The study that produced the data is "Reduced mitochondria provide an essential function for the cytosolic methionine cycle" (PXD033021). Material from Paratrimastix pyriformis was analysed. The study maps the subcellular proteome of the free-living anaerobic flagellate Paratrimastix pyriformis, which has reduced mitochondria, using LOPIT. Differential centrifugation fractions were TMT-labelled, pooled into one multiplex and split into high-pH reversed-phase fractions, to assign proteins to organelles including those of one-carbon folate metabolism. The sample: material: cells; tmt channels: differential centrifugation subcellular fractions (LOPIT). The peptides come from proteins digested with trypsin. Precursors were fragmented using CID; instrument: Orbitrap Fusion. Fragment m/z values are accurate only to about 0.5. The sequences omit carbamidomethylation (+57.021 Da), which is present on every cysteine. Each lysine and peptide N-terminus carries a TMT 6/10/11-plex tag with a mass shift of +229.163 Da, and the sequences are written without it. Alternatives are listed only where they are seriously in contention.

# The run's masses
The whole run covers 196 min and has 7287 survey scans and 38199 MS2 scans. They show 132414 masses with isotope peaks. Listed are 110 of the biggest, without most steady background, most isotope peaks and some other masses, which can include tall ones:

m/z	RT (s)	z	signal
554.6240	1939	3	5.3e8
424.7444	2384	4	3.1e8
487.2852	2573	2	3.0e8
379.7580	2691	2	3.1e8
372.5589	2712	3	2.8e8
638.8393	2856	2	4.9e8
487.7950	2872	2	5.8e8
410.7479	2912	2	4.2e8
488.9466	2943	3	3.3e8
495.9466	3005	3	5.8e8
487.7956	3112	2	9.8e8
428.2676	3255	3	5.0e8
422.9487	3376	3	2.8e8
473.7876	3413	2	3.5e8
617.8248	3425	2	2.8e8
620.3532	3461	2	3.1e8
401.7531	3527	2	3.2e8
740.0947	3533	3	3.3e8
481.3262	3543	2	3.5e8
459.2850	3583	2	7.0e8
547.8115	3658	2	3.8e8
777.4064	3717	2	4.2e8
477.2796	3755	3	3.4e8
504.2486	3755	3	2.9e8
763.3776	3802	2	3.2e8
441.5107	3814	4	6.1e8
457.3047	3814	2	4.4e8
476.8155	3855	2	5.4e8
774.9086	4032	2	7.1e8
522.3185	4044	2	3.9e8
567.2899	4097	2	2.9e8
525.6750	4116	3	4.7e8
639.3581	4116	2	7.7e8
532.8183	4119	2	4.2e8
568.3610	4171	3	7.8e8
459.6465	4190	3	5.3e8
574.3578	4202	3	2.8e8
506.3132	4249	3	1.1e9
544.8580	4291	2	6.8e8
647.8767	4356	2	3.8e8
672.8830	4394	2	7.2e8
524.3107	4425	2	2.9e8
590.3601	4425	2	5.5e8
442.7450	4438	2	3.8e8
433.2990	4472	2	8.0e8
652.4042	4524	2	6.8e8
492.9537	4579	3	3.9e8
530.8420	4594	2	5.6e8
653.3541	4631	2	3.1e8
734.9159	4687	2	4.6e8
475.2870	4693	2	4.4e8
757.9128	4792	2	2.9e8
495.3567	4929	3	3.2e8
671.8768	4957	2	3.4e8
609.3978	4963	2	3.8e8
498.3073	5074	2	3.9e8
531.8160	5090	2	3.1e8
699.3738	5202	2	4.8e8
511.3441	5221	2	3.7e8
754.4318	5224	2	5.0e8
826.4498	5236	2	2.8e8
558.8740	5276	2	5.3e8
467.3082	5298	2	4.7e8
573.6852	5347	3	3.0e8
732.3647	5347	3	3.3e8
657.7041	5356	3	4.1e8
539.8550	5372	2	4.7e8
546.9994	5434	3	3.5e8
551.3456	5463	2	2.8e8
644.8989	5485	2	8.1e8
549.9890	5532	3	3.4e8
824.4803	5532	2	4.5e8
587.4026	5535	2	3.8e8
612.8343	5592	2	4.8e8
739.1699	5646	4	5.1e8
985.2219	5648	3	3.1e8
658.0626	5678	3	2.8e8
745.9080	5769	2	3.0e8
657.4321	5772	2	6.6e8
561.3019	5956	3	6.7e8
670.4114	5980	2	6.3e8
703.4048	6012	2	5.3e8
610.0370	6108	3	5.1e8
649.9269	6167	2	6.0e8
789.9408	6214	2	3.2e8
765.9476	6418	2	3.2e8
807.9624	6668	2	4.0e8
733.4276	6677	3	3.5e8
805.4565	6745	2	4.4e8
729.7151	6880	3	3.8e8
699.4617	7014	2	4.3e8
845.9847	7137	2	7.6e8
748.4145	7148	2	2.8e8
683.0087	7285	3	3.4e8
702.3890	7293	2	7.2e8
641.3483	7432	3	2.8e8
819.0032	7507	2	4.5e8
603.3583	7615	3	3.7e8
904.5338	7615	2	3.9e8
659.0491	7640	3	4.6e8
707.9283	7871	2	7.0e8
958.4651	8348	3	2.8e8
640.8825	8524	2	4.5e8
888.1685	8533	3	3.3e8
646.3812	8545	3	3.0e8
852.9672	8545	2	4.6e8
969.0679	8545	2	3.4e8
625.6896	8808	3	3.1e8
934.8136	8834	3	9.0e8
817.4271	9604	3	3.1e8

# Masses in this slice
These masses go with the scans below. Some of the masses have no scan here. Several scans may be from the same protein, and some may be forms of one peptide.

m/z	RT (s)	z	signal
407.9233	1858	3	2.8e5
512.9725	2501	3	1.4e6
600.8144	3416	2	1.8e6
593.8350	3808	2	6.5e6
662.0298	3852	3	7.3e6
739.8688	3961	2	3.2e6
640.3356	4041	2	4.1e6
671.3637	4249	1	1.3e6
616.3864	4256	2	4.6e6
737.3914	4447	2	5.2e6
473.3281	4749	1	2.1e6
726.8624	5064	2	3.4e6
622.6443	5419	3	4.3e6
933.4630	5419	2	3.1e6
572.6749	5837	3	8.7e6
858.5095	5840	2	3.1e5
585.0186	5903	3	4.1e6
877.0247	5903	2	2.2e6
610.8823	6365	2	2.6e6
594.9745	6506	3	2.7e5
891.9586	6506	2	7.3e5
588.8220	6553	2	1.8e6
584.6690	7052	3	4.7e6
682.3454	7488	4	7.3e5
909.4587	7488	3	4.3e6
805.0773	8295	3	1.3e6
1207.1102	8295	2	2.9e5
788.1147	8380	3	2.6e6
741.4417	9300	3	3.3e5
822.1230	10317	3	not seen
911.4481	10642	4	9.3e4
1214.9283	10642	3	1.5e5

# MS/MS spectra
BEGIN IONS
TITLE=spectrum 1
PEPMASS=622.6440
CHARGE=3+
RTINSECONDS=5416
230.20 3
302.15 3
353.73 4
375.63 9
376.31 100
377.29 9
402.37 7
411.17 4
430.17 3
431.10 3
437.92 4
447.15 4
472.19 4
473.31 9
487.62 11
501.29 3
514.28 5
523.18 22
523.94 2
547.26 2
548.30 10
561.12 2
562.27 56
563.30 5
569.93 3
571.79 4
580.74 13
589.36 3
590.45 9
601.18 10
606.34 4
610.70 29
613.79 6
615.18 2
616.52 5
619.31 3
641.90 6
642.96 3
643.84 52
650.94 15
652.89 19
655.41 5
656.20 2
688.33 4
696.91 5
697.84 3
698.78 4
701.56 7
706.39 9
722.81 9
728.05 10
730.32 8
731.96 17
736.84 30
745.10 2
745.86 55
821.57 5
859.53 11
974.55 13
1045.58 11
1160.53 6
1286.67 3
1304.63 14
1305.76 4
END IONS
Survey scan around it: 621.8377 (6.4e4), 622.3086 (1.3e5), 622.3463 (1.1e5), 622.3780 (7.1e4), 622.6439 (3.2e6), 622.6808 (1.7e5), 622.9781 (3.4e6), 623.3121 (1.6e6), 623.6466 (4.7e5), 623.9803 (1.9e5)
Potential peptides:
1) LEEEEDADSGWK (confidence 99%)
Protein: Transmembrane 9 superfamily member (PAPYR_2327, A0ABQ8UQ47)
Peak assignments: {"y(1)": 376.31, "y(2)": 562.27, "b(11)(2+)": 745.86, "b(10)-18(2+)": 643.84, "b(11)-18(2+)": 736.84, "b(7)(2+)": 523.18, "b(10)(2+)": 652.89, "b(10)": 1304.63, "b(6)": 974.55, "b(8)(2+)": 580.74, "b(5)": 859.53, "b(7)": 1045.58, "b(6)(2+)": 487.62, "b(3)": 601.18, "y(4)": 706.39, "y(1)+i": 377.29, "b(4)": 730.32, "b(8)": 1160.53, "y(2)+i": 563.30, "y(5)": 821.57, "b(7)-18(2+)": 514.28, "b(10)+i": 1305.76, "y(4)(2+)": 353.73, "b(8)-18(2+)": 571.79, "b(2)": 472.19, "b(10)-18": 1286.67, "y(3)": 619.31}

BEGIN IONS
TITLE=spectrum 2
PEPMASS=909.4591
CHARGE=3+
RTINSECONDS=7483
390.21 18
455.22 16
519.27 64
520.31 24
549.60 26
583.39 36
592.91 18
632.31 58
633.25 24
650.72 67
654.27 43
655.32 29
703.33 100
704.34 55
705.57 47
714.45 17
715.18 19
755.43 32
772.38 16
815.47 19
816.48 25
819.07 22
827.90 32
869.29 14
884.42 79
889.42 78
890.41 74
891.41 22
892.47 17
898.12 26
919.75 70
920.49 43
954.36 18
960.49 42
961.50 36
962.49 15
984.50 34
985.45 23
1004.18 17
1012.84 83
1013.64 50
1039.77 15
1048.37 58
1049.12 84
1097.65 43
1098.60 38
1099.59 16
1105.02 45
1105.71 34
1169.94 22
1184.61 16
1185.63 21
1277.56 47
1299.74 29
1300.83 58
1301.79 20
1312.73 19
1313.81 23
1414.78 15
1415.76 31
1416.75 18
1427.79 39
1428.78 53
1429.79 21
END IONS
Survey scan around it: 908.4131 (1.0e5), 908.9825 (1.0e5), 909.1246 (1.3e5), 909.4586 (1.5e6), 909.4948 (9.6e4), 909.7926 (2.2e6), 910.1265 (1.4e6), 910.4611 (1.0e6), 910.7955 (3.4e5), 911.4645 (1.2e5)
Potential peptides:
1) GPAGAATGGDLSQDPELAWALEQSR (confidence 99%)
Protein: 26S proteasome non-ATPase regulatory subunit 4 (PAPYR_1174, A0ABQ8USA9)
Peak assignments: {"y(6)": 703.33, "b(19)(2+)": 1012.84, "b(17)(2+)": 884.42, "y(7)": 889.42, "b(18)(2+)": 919.75, "y(4)": 519.27, "y(5)": 632.31, "b(20)(2+)": 1048.37, "y(6)+i": 704.34, "b(21)(2+)": 1105.02, "b(6)": 654.27, "b(11)": 1097.65, "y(8)": 960.49, "b(14)": 1427.79, "b(5)": 583.39, "b(10)": 984.50, "b(7)": 755.43, "y(11)": 1299.74, "y(4)+i": 520.31, "y(5)+i": 633.25, "b(10)+i": 985.45, "y(10)-17": 1185.63, "b(13)": 1312.73, "y(14)(2+)": 815.47, "y(3)": 390.21, "b(12)(2+)": 592.91, "b(14)(2+)": 714.45, "b(12)": 1184.61, "b(3)": 455.22, "y(13)(2+)": 772.38, "y(12)": 1414.78}

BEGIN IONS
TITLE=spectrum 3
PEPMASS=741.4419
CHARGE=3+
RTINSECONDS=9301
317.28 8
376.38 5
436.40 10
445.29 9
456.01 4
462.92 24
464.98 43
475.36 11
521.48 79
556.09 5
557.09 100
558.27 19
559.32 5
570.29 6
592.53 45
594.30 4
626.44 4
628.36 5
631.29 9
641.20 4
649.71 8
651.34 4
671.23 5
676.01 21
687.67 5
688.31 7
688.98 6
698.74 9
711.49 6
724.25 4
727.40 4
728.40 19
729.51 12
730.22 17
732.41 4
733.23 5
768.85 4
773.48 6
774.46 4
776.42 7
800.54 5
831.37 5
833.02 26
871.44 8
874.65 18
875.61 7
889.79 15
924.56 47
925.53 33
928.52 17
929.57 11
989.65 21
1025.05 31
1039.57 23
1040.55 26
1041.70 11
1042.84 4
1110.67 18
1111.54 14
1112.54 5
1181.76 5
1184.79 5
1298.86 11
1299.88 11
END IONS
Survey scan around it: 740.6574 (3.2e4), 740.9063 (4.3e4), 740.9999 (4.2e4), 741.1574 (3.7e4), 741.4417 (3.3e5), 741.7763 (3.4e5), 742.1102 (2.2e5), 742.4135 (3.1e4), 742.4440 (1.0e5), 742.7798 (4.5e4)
Potential peptides:
1) LLTATAAGLAADPVGLLQAAR (confidence 99%)
Protein: Zinc finger Sec23/Sec24-type domain-containing protein (PAPYR_10140, A0ABQ8UBK7)
Peak assignments: {"b(10)(2+)": 557.09, "b(9)(2+)": 521.48, "y(9)": 924.56, "b(11)(2+)": 592.53, "b(8)(2+)": 464.98, "y(9)+i": 925.53, "b(20)(2+)": 1025.05, "b(16)(2+)": 833.02, "y(9)(2+)": 462.92, "y(10)": 1039.57, "y(7)": 728.40, "y(11)": 1110.67, "b(8)": 928.52, "b(17)(2+)": 889.79, "y(11)+i": 1111.54, "b(12)": 1298.86, "b(12)+i": 1299.88, "b(8)+i": 929.57, "b(7)(2+)": 436.40, "b(13)(2+)": 698.74, "y(4)": 445.29, "y(3)": 317.28, "b(7)": 871.44, "b(15)(2+)": 776.42, "b(4)": 628.36, "b(6)": 800.54, "y(12)": 1181.76, "y(6)": 671.23, "y(11)(2+)": 556.09}

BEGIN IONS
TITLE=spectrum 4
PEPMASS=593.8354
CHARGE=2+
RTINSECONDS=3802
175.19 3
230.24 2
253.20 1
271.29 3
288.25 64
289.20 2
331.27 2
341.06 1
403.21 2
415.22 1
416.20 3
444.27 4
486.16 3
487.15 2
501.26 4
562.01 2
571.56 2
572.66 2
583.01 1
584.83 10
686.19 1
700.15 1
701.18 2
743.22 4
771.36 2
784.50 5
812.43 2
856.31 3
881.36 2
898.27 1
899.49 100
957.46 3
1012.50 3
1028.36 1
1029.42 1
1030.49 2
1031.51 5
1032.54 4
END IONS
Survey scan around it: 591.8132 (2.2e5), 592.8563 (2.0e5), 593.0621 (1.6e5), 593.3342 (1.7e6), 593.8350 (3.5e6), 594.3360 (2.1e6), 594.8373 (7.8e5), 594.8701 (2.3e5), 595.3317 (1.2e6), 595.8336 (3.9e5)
Potential peptides:
1) TLGPGEDIR (confidence 99%)
Protein: U3 small nucleolar RNA-associated protein 15 (PAPYR_1865, A0ABQ8UVH2)
Peak assignments: {"b(7)": 899.49, "y(2)": 288.25, "precursor-18(2+)": 584.83, "b(6)": 784.50, "b(2)": 444.27, "b(3)": 501.26, "y(7)": 743.22, "b(8)": 1012.50, "y(2)-17": 271.29, "y(1)": 175.19, "a(2)": 416.20, "y(8)": 856.31, "y(3)": 403.21, "b(1)": 331.27}

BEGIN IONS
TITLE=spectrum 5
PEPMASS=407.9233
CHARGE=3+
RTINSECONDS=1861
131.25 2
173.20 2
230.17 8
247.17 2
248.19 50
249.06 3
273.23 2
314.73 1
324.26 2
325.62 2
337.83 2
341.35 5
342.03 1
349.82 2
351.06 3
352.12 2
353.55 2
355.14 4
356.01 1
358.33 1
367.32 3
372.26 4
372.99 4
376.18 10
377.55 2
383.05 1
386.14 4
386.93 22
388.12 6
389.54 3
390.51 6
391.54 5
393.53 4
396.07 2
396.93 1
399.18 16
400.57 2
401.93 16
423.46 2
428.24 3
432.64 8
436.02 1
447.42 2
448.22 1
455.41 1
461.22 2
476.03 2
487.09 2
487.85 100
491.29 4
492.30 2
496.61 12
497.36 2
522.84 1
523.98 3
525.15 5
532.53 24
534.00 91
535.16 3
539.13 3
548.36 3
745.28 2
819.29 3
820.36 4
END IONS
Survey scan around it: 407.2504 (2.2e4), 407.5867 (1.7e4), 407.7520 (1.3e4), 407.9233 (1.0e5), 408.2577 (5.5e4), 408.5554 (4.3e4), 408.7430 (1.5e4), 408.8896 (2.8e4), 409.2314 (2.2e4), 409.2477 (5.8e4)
Potential peptides: none found

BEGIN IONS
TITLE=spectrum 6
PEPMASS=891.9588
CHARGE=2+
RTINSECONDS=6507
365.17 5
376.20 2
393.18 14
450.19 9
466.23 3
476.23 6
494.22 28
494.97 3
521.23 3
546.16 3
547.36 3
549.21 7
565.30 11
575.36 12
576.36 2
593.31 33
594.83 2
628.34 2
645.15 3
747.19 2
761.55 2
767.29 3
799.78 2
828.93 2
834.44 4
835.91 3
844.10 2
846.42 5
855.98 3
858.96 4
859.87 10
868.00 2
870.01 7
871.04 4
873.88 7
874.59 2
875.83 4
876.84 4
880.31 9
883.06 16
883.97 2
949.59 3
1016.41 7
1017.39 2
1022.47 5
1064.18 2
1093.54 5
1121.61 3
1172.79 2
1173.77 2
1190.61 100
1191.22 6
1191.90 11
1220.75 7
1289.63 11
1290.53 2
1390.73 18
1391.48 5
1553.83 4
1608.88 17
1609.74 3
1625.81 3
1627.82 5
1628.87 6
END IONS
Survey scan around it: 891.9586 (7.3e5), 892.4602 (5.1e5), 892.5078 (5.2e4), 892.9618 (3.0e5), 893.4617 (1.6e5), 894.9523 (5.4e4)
Potential peptides:
1) YTVPGSGMVVCLDR (confidence 99%)
Protein: CSD domain-containing protein (PAPYR_2055, A0ABQ8UVT6)
Peak assignments: {"y(11)": 1190.61, "b(3)": 593.31, "b(2)": 494.22, "y(13)": 1390.73, "b(13)": 1608.88, "precursor-18(2+)": 883.06, "b(1)": 393.18, "b(3)-18": 575.36, "a(3)": 565.30, "y(12)": 1289.63, "b(10)": 1220.75, "b(2)-18": 476.23, "b(8)": 1022.47, "a(1)": 365.17, "b(6)": 834.44, "y(10)(2+)": 547.36, "a(2)": 466.23, "b(9)": 1121.61, "y(4)-17": 546.16, "y(8)": 949.59, "b(13)+i": 1609.74, "y(6)": 761.55, "b(3)-18+i": 576.36, "y(12)+i": 1290.53}

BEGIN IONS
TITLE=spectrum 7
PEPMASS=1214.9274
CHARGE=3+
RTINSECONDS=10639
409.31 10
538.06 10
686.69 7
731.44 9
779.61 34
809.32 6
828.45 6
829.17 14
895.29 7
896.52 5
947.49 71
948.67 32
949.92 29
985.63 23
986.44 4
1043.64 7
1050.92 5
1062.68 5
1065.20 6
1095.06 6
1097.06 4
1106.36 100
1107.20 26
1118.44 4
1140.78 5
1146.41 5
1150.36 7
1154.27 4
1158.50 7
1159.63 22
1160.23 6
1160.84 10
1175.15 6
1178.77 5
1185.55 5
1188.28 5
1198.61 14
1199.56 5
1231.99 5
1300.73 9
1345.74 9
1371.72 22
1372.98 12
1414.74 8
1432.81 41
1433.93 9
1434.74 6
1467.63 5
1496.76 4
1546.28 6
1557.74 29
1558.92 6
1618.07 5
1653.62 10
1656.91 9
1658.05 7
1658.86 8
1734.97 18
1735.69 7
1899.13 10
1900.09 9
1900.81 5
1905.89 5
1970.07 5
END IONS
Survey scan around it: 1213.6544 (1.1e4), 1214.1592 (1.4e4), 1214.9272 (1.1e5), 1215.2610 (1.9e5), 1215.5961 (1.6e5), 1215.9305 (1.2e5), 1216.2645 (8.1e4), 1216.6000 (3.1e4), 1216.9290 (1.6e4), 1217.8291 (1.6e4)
Potential peptides:
1) VAESDPEDLDAWVELAQLSEGPDPAGALEAYR (confidence 99%)
Protein: MFS-type transporter (PAPYR_2293, A0ABQ8UQ13)
Peak assignments: {"b(18)(2+)": 1106.36, "y(9)": 947.49, "y(14) or b(25)(2+)": 1432.81, "y(7)": 779.61, "y(9)+i": 948.67, "b(12) or y(29)(2+)": 1557.74, "y(11)": 1159.63, "b(11)": 1371.72, "b(31)(2+)": 1734.97, "y(12)-18": 1198.61, "b(15)": 1899.13, "y(4)": 538.06, "b(30)(2+)": 1653.62, "y(3)": 409.31, "y(13)": 1345.74, "b(10)": 1300.73, "b(15)+i": 1900.09, "b(5)": 731.44, "b(13)": 1656.91, "y(14)-18": 1414.74, "y(20)(2+)": 1043.64, "b(29)(2+)": 1618.07, "y(10)": 1062.68, "b(16)": 1970.07, "b(19)-18(2+)": 1140.78, "b(9)": 1185.55, "b(27)(2+)": 1496.76, "b(18)-18(2+)": 1097.06}

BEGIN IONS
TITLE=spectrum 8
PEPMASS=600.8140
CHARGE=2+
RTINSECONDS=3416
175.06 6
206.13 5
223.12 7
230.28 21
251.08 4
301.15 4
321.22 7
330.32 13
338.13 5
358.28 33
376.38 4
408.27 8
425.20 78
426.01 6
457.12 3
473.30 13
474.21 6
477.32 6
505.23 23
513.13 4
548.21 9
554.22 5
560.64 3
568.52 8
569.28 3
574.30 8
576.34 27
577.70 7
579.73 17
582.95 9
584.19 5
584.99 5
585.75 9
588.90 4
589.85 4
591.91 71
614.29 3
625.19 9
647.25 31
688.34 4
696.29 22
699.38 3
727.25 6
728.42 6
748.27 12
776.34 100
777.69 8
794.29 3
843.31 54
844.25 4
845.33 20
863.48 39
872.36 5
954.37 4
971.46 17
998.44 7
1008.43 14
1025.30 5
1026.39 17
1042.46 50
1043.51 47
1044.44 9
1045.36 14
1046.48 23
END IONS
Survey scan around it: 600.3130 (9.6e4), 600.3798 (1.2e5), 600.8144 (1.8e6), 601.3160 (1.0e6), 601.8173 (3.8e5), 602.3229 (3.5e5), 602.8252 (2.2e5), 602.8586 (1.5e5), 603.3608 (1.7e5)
Potential peptides:
1) QFAAESYR (confidence 99%)
Protein: Uncharacterized protein (PAPYR_78, A0ABQ8UZS9)
Peak assignments: {"b(5)": 776.34, "y(3)": 425.20, "precursor-18(2+)": 591.91, "y(7)": 843.31, "b(6)": 863.48, "b(1)": 358.28, "b(4)": 647.25, "b(3)": 576.34, "b(2)": 505.23, "y(6)": 696.29, "b(6)-18": 845.33, "b(7)": 1026.39, "b(7)-18": 1008.43, "a(1)": 330.32, "y(5)": 625.19, "a(3)": 548.21, "a(7)": 998.44, "y(1)": 175.06, "y(3)+i": 426.01, "a(2)": 477.32, "y(2)": 338.13, "y(4)": 554.22, "y(7)+i": 844.25}

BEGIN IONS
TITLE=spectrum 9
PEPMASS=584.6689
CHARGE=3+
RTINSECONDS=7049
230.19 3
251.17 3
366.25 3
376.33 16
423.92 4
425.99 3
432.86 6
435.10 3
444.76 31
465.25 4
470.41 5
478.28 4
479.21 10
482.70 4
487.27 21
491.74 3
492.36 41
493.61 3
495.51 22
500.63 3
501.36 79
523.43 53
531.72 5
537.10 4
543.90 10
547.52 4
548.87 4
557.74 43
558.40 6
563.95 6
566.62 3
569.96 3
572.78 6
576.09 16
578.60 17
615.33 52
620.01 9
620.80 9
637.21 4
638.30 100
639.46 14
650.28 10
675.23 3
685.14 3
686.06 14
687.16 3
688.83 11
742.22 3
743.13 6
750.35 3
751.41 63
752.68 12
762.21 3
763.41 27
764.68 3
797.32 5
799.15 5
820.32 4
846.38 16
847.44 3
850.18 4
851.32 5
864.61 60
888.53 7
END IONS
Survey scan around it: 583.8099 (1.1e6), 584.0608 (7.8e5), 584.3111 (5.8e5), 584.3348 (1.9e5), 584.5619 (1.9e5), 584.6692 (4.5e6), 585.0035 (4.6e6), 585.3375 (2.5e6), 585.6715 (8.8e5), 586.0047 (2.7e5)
Potential peptides:
1) CFLLTHLDFK (confidence 99%)
Protein: Transmembrane 9 superfamily member (PAPYR_2327, A0ABQ8UQ47)
Peak assignments: {"y(3)": 638.30, "b(6)(2+)": 501.36, "y(4)": 751.41, "y(2)": 523.43, "b(8)(2+)": 615.33, "b(7)(2+)": 557.74, "b(6)-18(2+)": 492.36, "y(5)(2+)": 444.76, "b(4)": 763.41, "y(6)(2+)": 495.51, "precursor-18(3+)": 578.60, "b(5)-18": 846.38, "y(1) or y(4)(2+)": 376.33, "y(3)+i": 639.46, "b(9)(2+)": 688.83, "b(3)": 650.28, "y(5)": 888.53, "b(5)-18+i": 847.44}

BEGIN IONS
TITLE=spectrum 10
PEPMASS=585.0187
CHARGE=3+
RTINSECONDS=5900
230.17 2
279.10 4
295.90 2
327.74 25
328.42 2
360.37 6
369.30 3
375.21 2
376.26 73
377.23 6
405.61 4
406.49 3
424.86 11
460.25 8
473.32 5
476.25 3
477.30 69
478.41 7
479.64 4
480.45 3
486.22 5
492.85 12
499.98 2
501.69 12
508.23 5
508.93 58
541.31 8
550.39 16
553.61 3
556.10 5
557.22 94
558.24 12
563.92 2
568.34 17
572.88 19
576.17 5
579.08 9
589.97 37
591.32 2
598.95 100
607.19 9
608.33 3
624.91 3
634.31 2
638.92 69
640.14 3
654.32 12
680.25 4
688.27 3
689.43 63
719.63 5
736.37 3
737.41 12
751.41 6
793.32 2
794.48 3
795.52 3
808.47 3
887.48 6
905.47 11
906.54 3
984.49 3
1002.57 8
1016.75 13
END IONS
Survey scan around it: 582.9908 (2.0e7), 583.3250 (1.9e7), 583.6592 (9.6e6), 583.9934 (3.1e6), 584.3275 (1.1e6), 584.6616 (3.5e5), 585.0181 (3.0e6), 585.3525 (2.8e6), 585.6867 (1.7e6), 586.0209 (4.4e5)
Potential peptides:
1) GAQAPPPPAFLTK (confidence 99%)
Protein: MFS-type transporter (PAPYR_2293, A0ABQ8UQ13)
Peak assignments: {"y(9)(2+)": 598.95, "b(4)": 557.22, "y(1)": 376.26, "y(2)": 477.30, "b(11)(2+)": 638.92, "b(12)(2+)": 689.43, "b(9)(2+)": 508.93, "y(9)-18(2+)": 589.97, "b(5)(2+)": 327.74, "y(8)(2+)": 550.39, "b(5)": 654.32, "y(7)(2+)": 501.69, "y(7)-18(2+)": 492.85, "b(4)+i": 558.24, "y(4)": 737.41, "y(6)": 905.47, "b(7)(2+)": 424.86, "precursor-18(3+)": 579.08, "y(7)": 1002.57, "y(2)-17": 460.25, "y(2)+i": 478.41, "b(6)": 751.41, "y(6)-18": 887.48, "y(1)+i": 377.23, "b(8)(2+)": 473.32, "b(3)": 486.22, "y(5)": 808.47, "y(6)+i": 906.54, "y(10)(2+)": 634.31}

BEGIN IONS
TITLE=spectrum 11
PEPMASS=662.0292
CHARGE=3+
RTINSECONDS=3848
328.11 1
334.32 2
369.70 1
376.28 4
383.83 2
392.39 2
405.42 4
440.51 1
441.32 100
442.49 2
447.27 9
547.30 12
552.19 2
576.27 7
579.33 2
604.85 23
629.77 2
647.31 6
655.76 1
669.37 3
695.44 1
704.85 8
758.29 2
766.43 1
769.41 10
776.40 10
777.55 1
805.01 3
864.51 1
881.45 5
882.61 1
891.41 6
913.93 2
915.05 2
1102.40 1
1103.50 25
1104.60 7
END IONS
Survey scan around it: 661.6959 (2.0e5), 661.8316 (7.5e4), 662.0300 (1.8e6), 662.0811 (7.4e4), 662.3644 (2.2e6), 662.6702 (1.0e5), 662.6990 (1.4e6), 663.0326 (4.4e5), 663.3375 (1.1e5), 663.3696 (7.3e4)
Potential peptides:
1) RPIVADPDDEAEAK (confidence 99%)
Protein: MFS-type transporter (PAPYR_2293, A0ABQ8UQ13)
Peak assignments: {"b(6)(2+)": 441.32, "y(8)": 1103.50, "b(9)(2+)": 604.85, "b(8)(2+)": 547.30, "b(12)(2+)": 769.41, "y(5)": 776.40, "y(2)": 447.27, "b(11)(2+)": 704.85, "y(3)": 576.27, "y(8)+i": 1104.60, "y(4)": 647.31, "y(6)": 891.41, "b(6)": 881.45, "y(1)": 376.28, "b(13)(2+)": 805.01, "b(10)(2+)": 669.37, "b(5)(2+)": 383.83, "y(8)(2+)": 552.19, "y(5)+i": 777.55, "b(6)+i": 882.61, "b(5)": 766.43, "b(4)": 695.44}

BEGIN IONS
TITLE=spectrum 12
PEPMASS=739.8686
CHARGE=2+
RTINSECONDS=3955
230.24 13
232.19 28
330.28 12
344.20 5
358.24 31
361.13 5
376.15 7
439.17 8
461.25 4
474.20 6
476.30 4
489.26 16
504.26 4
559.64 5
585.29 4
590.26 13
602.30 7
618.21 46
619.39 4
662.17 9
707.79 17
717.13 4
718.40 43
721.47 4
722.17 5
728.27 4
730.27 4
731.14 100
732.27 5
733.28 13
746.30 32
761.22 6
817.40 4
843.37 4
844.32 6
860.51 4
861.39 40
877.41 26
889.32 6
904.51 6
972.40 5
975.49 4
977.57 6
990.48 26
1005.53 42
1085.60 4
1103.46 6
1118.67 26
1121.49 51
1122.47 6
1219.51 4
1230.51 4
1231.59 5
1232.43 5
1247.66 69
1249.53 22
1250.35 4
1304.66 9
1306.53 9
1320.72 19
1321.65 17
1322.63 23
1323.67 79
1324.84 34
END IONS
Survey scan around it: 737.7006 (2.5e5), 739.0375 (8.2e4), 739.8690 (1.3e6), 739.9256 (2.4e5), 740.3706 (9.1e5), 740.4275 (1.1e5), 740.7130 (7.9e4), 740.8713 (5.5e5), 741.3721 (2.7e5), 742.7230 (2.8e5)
Potential peptides:
1) QMEQMQLEGR (confidence 99%)
Protein: 26S proteasome non-ATPase regulatory subunit 4 (PAPYR_1174, A0ABQ8USA9)
Peak assignments: {"precursor-18(2+)": 731.14, "b(8)": 1247.66, "y(9)": 1121.49, "b(3)": 618.21, "a(4)": 718.40, "b(6)": 1005.53, "y(7)": 861.39, "b(4)": 746.30, "b(1)": 358.24, "y(2)": 232.19, "y(8)": 990.48, "b(5)": 877.41, "b(7)": 1118.67, "b(2)": 489.26, "a(3)": 590.26, "y(6)": 733.28, "a(1)": 330.28, "b(9)": 1304.66, "y(5)": 602.30, "y(9)+i": 1122.47, "a(6)": 977.57, "y(4)": 474.20, "y(9)-18": 1103.46, "y(7)-17": 844.32, "y(3)": 361.13, "y(3)-17": 344.20, "y(8)-18": 972.40, "y(5)-17": 585.29, "y(7)-18": 843.37, "b(5)-17": 860.51, "b(4)-18": 728.27, "b(3)+i": 619.39, "b(8)-17": 1230.51, "a(2)": 461.25}

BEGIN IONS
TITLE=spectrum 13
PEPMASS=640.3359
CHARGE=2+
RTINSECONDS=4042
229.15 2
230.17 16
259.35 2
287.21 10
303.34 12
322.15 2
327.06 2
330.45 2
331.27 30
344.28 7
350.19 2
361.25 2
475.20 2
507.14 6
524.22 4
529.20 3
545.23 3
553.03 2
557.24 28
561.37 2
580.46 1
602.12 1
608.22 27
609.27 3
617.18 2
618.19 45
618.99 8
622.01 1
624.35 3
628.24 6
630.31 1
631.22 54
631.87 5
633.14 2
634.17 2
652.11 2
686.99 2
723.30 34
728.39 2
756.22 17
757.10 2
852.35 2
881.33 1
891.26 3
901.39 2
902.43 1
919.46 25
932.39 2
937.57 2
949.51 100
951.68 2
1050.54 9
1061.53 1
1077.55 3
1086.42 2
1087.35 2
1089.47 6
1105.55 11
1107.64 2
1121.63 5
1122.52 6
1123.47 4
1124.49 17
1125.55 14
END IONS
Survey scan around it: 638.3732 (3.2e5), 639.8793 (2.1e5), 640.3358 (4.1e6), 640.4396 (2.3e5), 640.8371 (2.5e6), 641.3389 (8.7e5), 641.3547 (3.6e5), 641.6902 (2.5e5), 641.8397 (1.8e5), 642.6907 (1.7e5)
Potential peptides:
1) TPEAQYWR (confidence 99%)
Protein: U3 small nucleolar RNA-associated protein 15 (PAPYR_1865, A0ABQ8UVH2)
Peak assignments: {"y(7)": 949.51, "precursor-18(2+)": 631.22, "y(5)": 723.30, "b(1)": 331.27, "b(3)": 557.24, "b(6)": 919.46, "b(5)": 756.22, "a(1)": 303.34, "b(7)": 1105.55, "y(2)-17": 344.28, "b(4)": 628.24, "y(3)-17": 507.14, "y(3)": 524.22, "a(3)": 529.20, "a(7)": 1077.55, "a(5)": 728.39, "y(6)": 852.35, "b(5)+i": 757.10}

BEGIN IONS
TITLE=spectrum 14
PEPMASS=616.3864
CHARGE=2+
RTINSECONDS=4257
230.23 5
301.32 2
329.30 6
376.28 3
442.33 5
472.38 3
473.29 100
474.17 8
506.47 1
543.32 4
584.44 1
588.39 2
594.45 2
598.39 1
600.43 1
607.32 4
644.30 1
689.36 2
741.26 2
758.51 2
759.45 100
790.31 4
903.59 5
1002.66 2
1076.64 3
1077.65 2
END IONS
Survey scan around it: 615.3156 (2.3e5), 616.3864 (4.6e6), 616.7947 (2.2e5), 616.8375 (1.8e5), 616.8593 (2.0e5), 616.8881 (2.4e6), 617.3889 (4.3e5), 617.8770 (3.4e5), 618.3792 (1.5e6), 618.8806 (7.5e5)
Potential peptides:
1) VLTTDPK (confidence 99%)
Protein: MFS-type transporter (PAPYR_2293, A0ABQ8UQ13)
Peak assignments: {"b(5)": 759.45, "y(2)": 473.29, "y(2)+i": 474.17, "b(1)": 329.30, "b(2)": 442.33, "y(6)": 903.59, "y(5)": 790.31, "precursor-18(2+)": 607.32, "b(3)": 543.32, "y(1)": 376.28, "a(1)": 301.32, "y(3)": 588.39}

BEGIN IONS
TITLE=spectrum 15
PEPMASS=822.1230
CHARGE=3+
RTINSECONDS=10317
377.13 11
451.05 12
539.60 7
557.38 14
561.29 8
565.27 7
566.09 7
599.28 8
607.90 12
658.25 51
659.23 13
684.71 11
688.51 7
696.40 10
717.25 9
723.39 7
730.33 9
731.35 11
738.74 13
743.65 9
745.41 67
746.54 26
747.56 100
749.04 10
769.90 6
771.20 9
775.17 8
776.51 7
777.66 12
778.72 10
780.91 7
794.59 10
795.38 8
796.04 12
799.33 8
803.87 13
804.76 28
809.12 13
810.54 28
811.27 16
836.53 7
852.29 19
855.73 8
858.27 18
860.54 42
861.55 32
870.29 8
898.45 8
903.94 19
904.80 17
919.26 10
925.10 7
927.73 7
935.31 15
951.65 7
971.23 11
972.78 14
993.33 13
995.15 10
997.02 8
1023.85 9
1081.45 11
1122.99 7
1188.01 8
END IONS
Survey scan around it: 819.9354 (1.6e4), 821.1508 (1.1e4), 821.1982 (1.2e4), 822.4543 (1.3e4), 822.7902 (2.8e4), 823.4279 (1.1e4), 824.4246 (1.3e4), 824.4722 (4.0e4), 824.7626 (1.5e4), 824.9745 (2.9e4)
Potential peptides:
1) LVESLSSSVTNFLLSPSADLR (confidence 60%)
Protein: Uncharacterized protein (PAPYR_10973, A0ABQ8U7P0), if the peptide is right
Peak assignments: {"b(12)(2+)": 747.56, "y(7)": 745.41, "y(6) or b(4)": 658.25, "b(14)(2+)": 860.54, "y(7)+i": 746.54, "y(17)(2+) or b(15)(2+)": 903.94, "y(8) or b(6)": 858.27, "y(15)(2+) or b(13)(2+)": 803.87, "b(10)-18(2+) or y(11)-18(2+)": 607.90, "b(5)": 771.20, "y(13)(2+)": 717.25, "y(5)": 561.29}

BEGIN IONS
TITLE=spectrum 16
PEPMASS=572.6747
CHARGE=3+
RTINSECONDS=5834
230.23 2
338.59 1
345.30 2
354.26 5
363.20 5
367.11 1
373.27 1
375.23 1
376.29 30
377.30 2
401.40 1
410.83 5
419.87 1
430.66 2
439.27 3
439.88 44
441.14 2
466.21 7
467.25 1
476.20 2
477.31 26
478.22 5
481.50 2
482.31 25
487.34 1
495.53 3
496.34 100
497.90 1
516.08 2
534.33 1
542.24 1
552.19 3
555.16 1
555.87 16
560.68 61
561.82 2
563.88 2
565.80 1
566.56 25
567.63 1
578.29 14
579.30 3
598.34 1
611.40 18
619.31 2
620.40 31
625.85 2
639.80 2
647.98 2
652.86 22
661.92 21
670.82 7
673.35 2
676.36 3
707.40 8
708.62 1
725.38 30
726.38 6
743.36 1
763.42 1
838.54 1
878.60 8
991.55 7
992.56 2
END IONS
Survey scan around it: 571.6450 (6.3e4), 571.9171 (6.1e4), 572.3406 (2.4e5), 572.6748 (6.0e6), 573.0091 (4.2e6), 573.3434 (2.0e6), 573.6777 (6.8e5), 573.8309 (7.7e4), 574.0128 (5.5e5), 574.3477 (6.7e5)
Potential peptides:
1) HVPISDIFTTK (confidence 99%)
Protein: Transmembrane 9 superfamily member (PAPYR_2327, A0ABQ8UQ47)
Peak assignments: {"b(7)(2+)": 496.34, "b(8)-18(2+)": 560.68, "b(6)(2+)": 439.88, "b(9)(2+)": 620.40, "y(4)": 725.38, "y(1)": 376.29, "y(2)": 477.31, "precursor-18(3+)": 566.56, "b(10)-18(2+)": 661.92, "b(9)-18(2+)": 611.40, "y(3)": 578.29, "b(6)": 878.60, "y(4)-18": 707.40, "b(7)": 991.55, "b(2)": 466.21, "b(10)(2+)": 670.82, "y(4)+i": 726.38, "y(5)-18(2+)": 410.83, "y(2)+i": 478.22, "y(4)(2+)": 363.20, "y(3)+i": 579.30, "b(4)": 676.36, "b(7)+i": 992.56, "y(1)+i": 377.30, "b(2)+i": 467.25}

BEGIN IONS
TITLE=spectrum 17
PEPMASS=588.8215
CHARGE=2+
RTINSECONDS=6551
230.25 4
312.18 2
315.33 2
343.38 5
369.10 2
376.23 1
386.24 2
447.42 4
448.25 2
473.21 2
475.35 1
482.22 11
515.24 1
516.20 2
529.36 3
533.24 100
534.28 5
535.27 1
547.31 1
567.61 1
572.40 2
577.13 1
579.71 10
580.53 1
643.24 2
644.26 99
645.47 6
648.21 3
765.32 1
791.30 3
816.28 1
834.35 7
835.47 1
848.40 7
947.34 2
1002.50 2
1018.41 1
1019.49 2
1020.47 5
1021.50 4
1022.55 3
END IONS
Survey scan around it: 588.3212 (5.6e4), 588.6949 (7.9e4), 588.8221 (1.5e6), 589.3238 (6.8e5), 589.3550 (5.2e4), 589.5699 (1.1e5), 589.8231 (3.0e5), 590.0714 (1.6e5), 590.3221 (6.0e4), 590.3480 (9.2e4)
Potential peptides:
1) LWDFGPGR (confidence 99%)
Protein: Transducin family protein / WD-40 repeat family protein (PAPYR_3834, A0ABQ8UMS8)
Peak assignments: {"y(5)": 533.24, "b(3)": 644.26, "precursor-18(2+)": 579.71, "b(5)": 848.40, "y(7)": 834.35, "b(1)": 343.38, "y(5)+i": 534.28, "b(4)": 791.30, "b(2)": 529.36, "y(6)": 648.21, "y(5)-17": 516.20, "y(3)-17": 312.18, "b(7)": 1002.50, "a(1)": 315.33, "y(7)+i": 835.47}

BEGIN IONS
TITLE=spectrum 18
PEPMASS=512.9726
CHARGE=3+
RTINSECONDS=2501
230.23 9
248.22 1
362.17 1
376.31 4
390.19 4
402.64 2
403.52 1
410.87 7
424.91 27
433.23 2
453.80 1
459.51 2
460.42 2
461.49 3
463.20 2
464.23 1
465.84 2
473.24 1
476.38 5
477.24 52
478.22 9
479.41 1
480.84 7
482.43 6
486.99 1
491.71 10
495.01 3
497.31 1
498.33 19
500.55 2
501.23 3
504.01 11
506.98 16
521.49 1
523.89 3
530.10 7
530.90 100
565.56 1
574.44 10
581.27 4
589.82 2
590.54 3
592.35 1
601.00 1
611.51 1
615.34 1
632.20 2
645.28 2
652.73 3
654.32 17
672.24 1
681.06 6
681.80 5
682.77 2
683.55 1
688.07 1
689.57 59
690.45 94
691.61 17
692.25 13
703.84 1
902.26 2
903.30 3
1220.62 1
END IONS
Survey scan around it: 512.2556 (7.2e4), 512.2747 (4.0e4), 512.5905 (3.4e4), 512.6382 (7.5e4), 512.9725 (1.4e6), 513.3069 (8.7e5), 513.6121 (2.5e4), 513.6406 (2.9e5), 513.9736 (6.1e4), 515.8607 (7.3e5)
Potential peptides:
1) CTKPDTK (confidence 99%)
Protein: Uncharacterized protein (PAPYR_78, A0ABQ8UZS9)
Peak assignments: {"b(5)(2+)": 530.90, "y(4)": 689.57, "y(2)": 477.24, "b(3)(2+)": 424.91, "precursor-18(3+)": 506.98, "y(6)(2+) or y(3)-18": 574.44, "y(2)+i": 478.22, "b(1)": 390.19, "y(1)": 376.31, "b(6)(2+)": 581.27, "y(5)(2+)": 523.89}

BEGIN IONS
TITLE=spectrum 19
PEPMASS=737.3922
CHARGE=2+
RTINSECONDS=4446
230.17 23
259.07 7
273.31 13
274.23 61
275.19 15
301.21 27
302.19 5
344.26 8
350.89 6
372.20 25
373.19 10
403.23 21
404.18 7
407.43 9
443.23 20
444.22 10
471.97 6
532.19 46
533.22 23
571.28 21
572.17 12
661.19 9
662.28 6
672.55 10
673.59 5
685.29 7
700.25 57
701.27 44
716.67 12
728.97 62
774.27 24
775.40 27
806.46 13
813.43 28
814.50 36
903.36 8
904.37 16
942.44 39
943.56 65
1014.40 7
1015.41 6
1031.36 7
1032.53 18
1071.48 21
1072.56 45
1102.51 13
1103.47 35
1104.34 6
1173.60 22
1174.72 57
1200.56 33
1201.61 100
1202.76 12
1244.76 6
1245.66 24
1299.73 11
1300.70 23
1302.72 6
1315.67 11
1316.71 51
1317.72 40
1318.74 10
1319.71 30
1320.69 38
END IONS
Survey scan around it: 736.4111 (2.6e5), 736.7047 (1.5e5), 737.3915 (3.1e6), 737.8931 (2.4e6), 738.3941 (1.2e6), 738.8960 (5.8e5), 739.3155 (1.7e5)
Potential peptides:
1) AAAQEIEEEVR (confidence 99%)
Protein: MFS-type transporter (PAPYR_2293, A0ABQ8UQ13)
Peak assignments: {"y(2)": 274.23, "b(5)": 700.25, "y(4)": 532.19, "b(7)": 942.44, "b(9)": 1200.56, "b(6)": 813.43, "b(1)": 301.21, "b(2)": 372.20, "y(6)": 774.27, "y(10)": 1173.60, "b(4)": 571.28, "b(8)": 1071.48, "y(3)": 403.23, "b(3)": 443.23, "y(9)": 1102.51, "a(1)": 273.31, "b(10)": 1299.73, "y(5)": 661.19, "y(7)": 903.36, "a(2)": 344.26, "y(3)+i": 404.18, "y(8)": 1031.36, "y(8)-17": 1014.40}

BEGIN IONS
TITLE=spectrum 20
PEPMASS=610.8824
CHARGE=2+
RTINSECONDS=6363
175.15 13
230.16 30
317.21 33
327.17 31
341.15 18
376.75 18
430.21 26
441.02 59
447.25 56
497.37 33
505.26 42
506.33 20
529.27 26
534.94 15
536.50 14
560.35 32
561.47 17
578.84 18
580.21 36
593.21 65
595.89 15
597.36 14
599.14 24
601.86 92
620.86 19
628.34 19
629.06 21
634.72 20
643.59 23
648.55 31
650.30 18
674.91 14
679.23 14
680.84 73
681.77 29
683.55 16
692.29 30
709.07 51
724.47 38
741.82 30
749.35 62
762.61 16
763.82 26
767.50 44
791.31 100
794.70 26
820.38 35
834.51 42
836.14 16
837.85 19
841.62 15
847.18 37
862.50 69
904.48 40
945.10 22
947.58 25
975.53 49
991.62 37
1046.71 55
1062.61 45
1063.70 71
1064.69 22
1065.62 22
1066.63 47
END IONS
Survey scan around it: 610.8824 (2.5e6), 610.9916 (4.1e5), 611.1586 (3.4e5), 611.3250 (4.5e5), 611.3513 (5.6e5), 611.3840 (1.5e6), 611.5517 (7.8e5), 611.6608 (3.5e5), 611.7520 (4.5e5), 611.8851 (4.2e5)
Potential peptides:
1) SIYVGLLAR (confidence 99%)
Protein: Uncharacterized protein (PAPYR_3933, A0ABQ8UN25)
Peak assignments: {"y(7)": 791.31, "precursor-18(2+)": 601.86, "b(6)": 862.50, "b(3)": 593.21, "b(5)": 749.35, "b(8)": 1046.71, "b(7)": 975.53, "y(8)": 904.48, "b(1)": 317.21, "b(4)": 692.29, "y(5)": 529.27, "b(2)": 430.21, "y(6)": 628.34, "y(3)-18": 341.15, "y(1)": 175.15}

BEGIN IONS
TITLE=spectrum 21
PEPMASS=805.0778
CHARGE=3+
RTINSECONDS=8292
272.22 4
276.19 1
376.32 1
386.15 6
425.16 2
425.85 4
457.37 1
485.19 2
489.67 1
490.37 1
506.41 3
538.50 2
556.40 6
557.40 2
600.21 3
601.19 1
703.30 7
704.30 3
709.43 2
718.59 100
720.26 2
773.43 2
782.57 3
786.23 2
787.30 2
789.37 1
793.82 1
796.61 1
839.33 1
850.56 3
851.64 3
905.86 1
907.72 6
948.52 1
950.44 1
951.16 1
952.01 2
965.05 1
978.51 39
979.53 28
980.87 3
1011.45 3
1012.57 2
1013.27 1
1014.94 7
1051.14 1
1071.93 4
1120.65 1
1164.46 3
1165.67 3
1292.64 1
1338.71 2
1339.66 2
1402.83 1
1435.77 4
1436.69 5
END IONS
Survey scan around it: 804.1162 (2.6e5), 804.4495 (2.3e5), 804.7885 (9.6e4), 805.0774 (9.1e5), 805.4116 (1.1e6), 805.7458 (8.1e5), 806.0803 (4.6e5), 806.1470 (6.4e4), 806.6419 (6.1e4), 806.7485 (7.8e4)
Potential peptides:
1) NIVFFQPPDDPQWDVNPR (confidence 99%)
Protein: Uncharacterized protein (PAPYR_4331, A0ABQ8US89)
Peak assignments: {"y(12)(2+)": 718.59, "b(6)": 978.51, "b(6)+i": 979.53, "b(4)": 703.30, "b(3)": 556.40, "y(3)": 386.15, "b(13)(2+)": 907.72, "y(12)": 1435.77, "y(2)": 272.22, "b(4)+i": 704.30, "y(8)(2+)": 506.41, "y(8)": 1011.45, "y(5)": 600.21, "y(13)(2+)": 782.57, "b(5)": 850.56, "y(6)": 786.23, "b(3)+i": 557.40, "y(8)+i": 1012.57, "y(5)+i": 601.19}

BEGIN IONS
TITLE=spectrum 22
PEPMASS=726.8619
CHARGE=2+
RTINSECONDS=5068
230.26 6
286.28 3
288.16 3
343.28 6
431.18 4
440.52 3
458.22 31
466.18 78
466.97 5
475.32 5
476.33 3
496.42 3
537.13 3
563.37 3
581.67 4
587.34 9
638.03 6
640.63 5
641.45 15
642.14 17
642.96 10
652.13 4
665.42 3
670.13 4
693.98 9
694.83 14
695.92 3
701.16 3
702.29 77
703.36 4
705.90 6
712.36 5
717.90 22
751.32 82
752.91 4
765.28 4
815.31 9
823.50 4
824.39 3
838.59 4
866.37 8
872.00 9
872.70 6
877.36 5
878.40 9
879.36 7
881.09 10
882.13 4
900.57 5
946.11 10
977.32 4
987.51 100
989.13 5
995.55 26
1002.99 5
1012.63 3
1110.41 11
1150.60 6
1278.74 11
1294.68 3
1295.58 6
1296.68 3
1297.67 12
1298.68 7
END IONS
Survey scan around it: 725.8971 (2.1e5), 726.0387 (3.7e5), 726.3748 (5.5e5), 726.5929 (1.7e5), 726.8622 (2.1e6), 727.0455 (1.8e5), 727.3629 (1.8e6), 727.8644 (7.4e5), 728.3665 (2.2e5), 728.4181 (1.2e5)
Potential peptides:
1) LDEDLGDYQR (confidence 99%)
Protein: MFS-type transporter (PAPYR_2293, A0ABQ8UQ13)
Peak assignments: {"b(7)": 987.51, "y(6)": 751.32, "y(3)": 466.18, "b(4)": 702.29, "b(2)": 458.22, "y(8)": 995.55, "precursor-18(2+)": 717.90, "y(9)": 1110.41, "b(9)": 1278.74, "b(3)": 587.34, "b(5)": 815.31, "y(7)": 866.37, "b(1)": 343.28, "b(8)": 1150.60, "y(8)-18": 977.32, "b(4)+i": 703.36}

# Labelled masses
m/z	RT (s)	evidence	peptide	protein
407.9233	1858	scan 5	unknown	-
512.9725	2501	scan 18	CTKPDTK	Uncharacterized protein (A0ABQ8UZS9)
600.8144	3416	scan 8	QFAAESYR	Uncharacterized protein (A0ABQ8UZS9)
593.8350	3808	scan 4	TLGPGEDIR	U3 small nucleolar RNA-associated protein 15 (A0ABQ8UVH2)
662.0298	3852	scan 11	RPIVADPDDEAEAK	MFS-type transporter (A0ABQ8UQ13)
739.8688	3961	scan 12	QMEQMQLEGR	26S proteasome non-ATPase regulatory subunit 4 (A0ABQ8USA9)
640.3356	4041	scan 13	TPEAQYWR	U3 small nucleolar RNA-associated protein 15 (A0ABQ8UVH2)
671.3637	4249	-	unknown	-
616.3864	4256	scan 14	VLTTDPK	MFS-type transporter (A0ABQ8UQ13)
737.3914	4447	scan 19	AAAQEIEEEVR	MFS-type transporter (A0ABQ8UQ13)
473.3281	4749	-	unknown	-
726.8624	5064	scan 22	LDEDLGDYQR	MFS-type transporter (A0ABQ8UQ13)
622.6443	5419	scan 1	LEEEEDADSGWK	Transmembrane 9 superfamily member (A0ABQ8UQ47)
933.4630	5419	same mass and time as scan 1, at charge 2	LEEEEDADSGWK	Transmembrane 9 superfamily member (A0ABQ8UQ47)
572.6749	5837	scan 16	HVPISDIFTTK	Transmembrane 9 superfamily member (A0ABQ8UQ47)
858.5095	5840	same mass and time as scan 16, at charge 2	HVPISDIFTTK	Transmembrane 9 superfamily member (A0ABQ8UQ47)
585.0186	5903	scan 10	GAQAPPPPAFLTK	MFS-type transporter (A0ABQ8UQ13)
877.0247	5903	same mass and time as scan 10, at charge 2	GAQAPPPPAFLTK	MFS-type transporter (A0ABQ8UQ13)
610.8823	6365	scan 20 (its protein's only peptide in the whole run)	SIYVGLLAR	Uncharacterized protein (A0ABQ8UN25) (rests on one peptide)
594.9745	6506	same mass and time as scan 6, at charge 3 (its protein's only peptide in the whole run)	YTVPGSGMVVCLDR	CSD domain-containing protein (A0ABQ8UVT6) (rests on one peptide)
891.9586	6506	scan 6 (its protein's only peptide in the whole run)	YTVPGSGMVVCLDR	CSD domain-containing protein (A0ABQ8UVT6) (rests on one peptide)
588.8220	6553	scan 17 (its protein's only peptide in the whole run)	LWDFGPGR	Transducin family protein / WD-40 repeat family protein (A0ABQ8UMS8) (rests on one peptide)
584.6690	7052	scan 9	CFLLTHLDFK	Transmembrane 9 superfamily member (A0ABQ8UQ47)
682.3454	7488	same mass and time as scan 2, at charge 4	GPAGAATGGDLSQDPELAWALEQSR	26S proteasome non-ATPase regulatory subunit 4 (A0ABQ8USA9)
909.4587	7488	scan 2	GPAGAATGGDLSQDPELAWALEQSR	26S proteasome non-ATPase regulatory subunit 4 (A0ABQ8USA9)
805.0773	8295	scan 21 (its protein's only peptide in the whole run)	NIVFFQPPDDPQWDVNPR	Uncharacterized protein (A0ABQ8US89) (rests on one peptide)
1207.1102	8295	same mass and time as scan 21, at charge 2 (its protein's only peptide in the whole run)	NIVFFQPPDDPQWDVNPR	Uncharacterized protein (A0ABQ8US89) (rests on one peptide)
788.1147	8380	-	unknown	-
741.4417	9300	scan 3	LLTATAAGLAADPVGLLQAAR	Zinc finger Sec23/Sec24-type domain-containing protein (A0ABQ8UBK7)
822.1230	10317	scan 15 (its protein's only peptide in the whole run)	LVESLSSSVTNFLLSPSADLR (uncertain)	Uncharacterized protein (A0ABQ8U7P0), if the peptide is right (rests on one peptide)
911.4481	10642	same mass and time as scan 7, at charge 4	VAESDPEDLDAWVELAQLSEGPDPAGALEAYR	MFS-type transporter (A0ABQ8UQ13)
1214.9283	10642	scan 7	VAESDPEDLDAWVELAQLSEGPDPAGALEAYR	MFS-type transporter (A0ABQ8UQ13)

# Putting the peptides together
- Scans 1, 9 and 16: 3 peptides of Transmembrane 9 superfamily member (PAPYR_2327, A0ABQ8UQ47). These scans cover residues 137-147, 152-161 and 266-277 of its 592 residues.
- Scans 2 and 12: 2 peptides of 26S proteasome non-ATPase regulatory subunit 4 (PAPYR_1174, A0ABQ8USA9). These scans cover residues 247-256 and 375-399 of its 553 residues.
- Scans 4 and 13: 2 peptides of U3 small nucleolar RNA-associated protein 15 (PAPYR_1865, A0ABQ8UVH2). These scans cover residues 54-61 and 380-388 of its 606 residues.
- Scans 7, 10, 11, 14, 19 and 22: 6 peptides of MFS-type transporter (PAPYR_2293, A0ABQ8UQ13). These scans cover residues 203-213, 229-242, 266-278, 1271-1302, 1385-1394 and 1470-1476 of its 2582 residues.
- Scans 8 and 18: 2 peptides of Uncharacterized protein (PAPYR_78, A0ABQ8UZS9). These scans cover residues 14-21 and 26-32 of its 71 residues.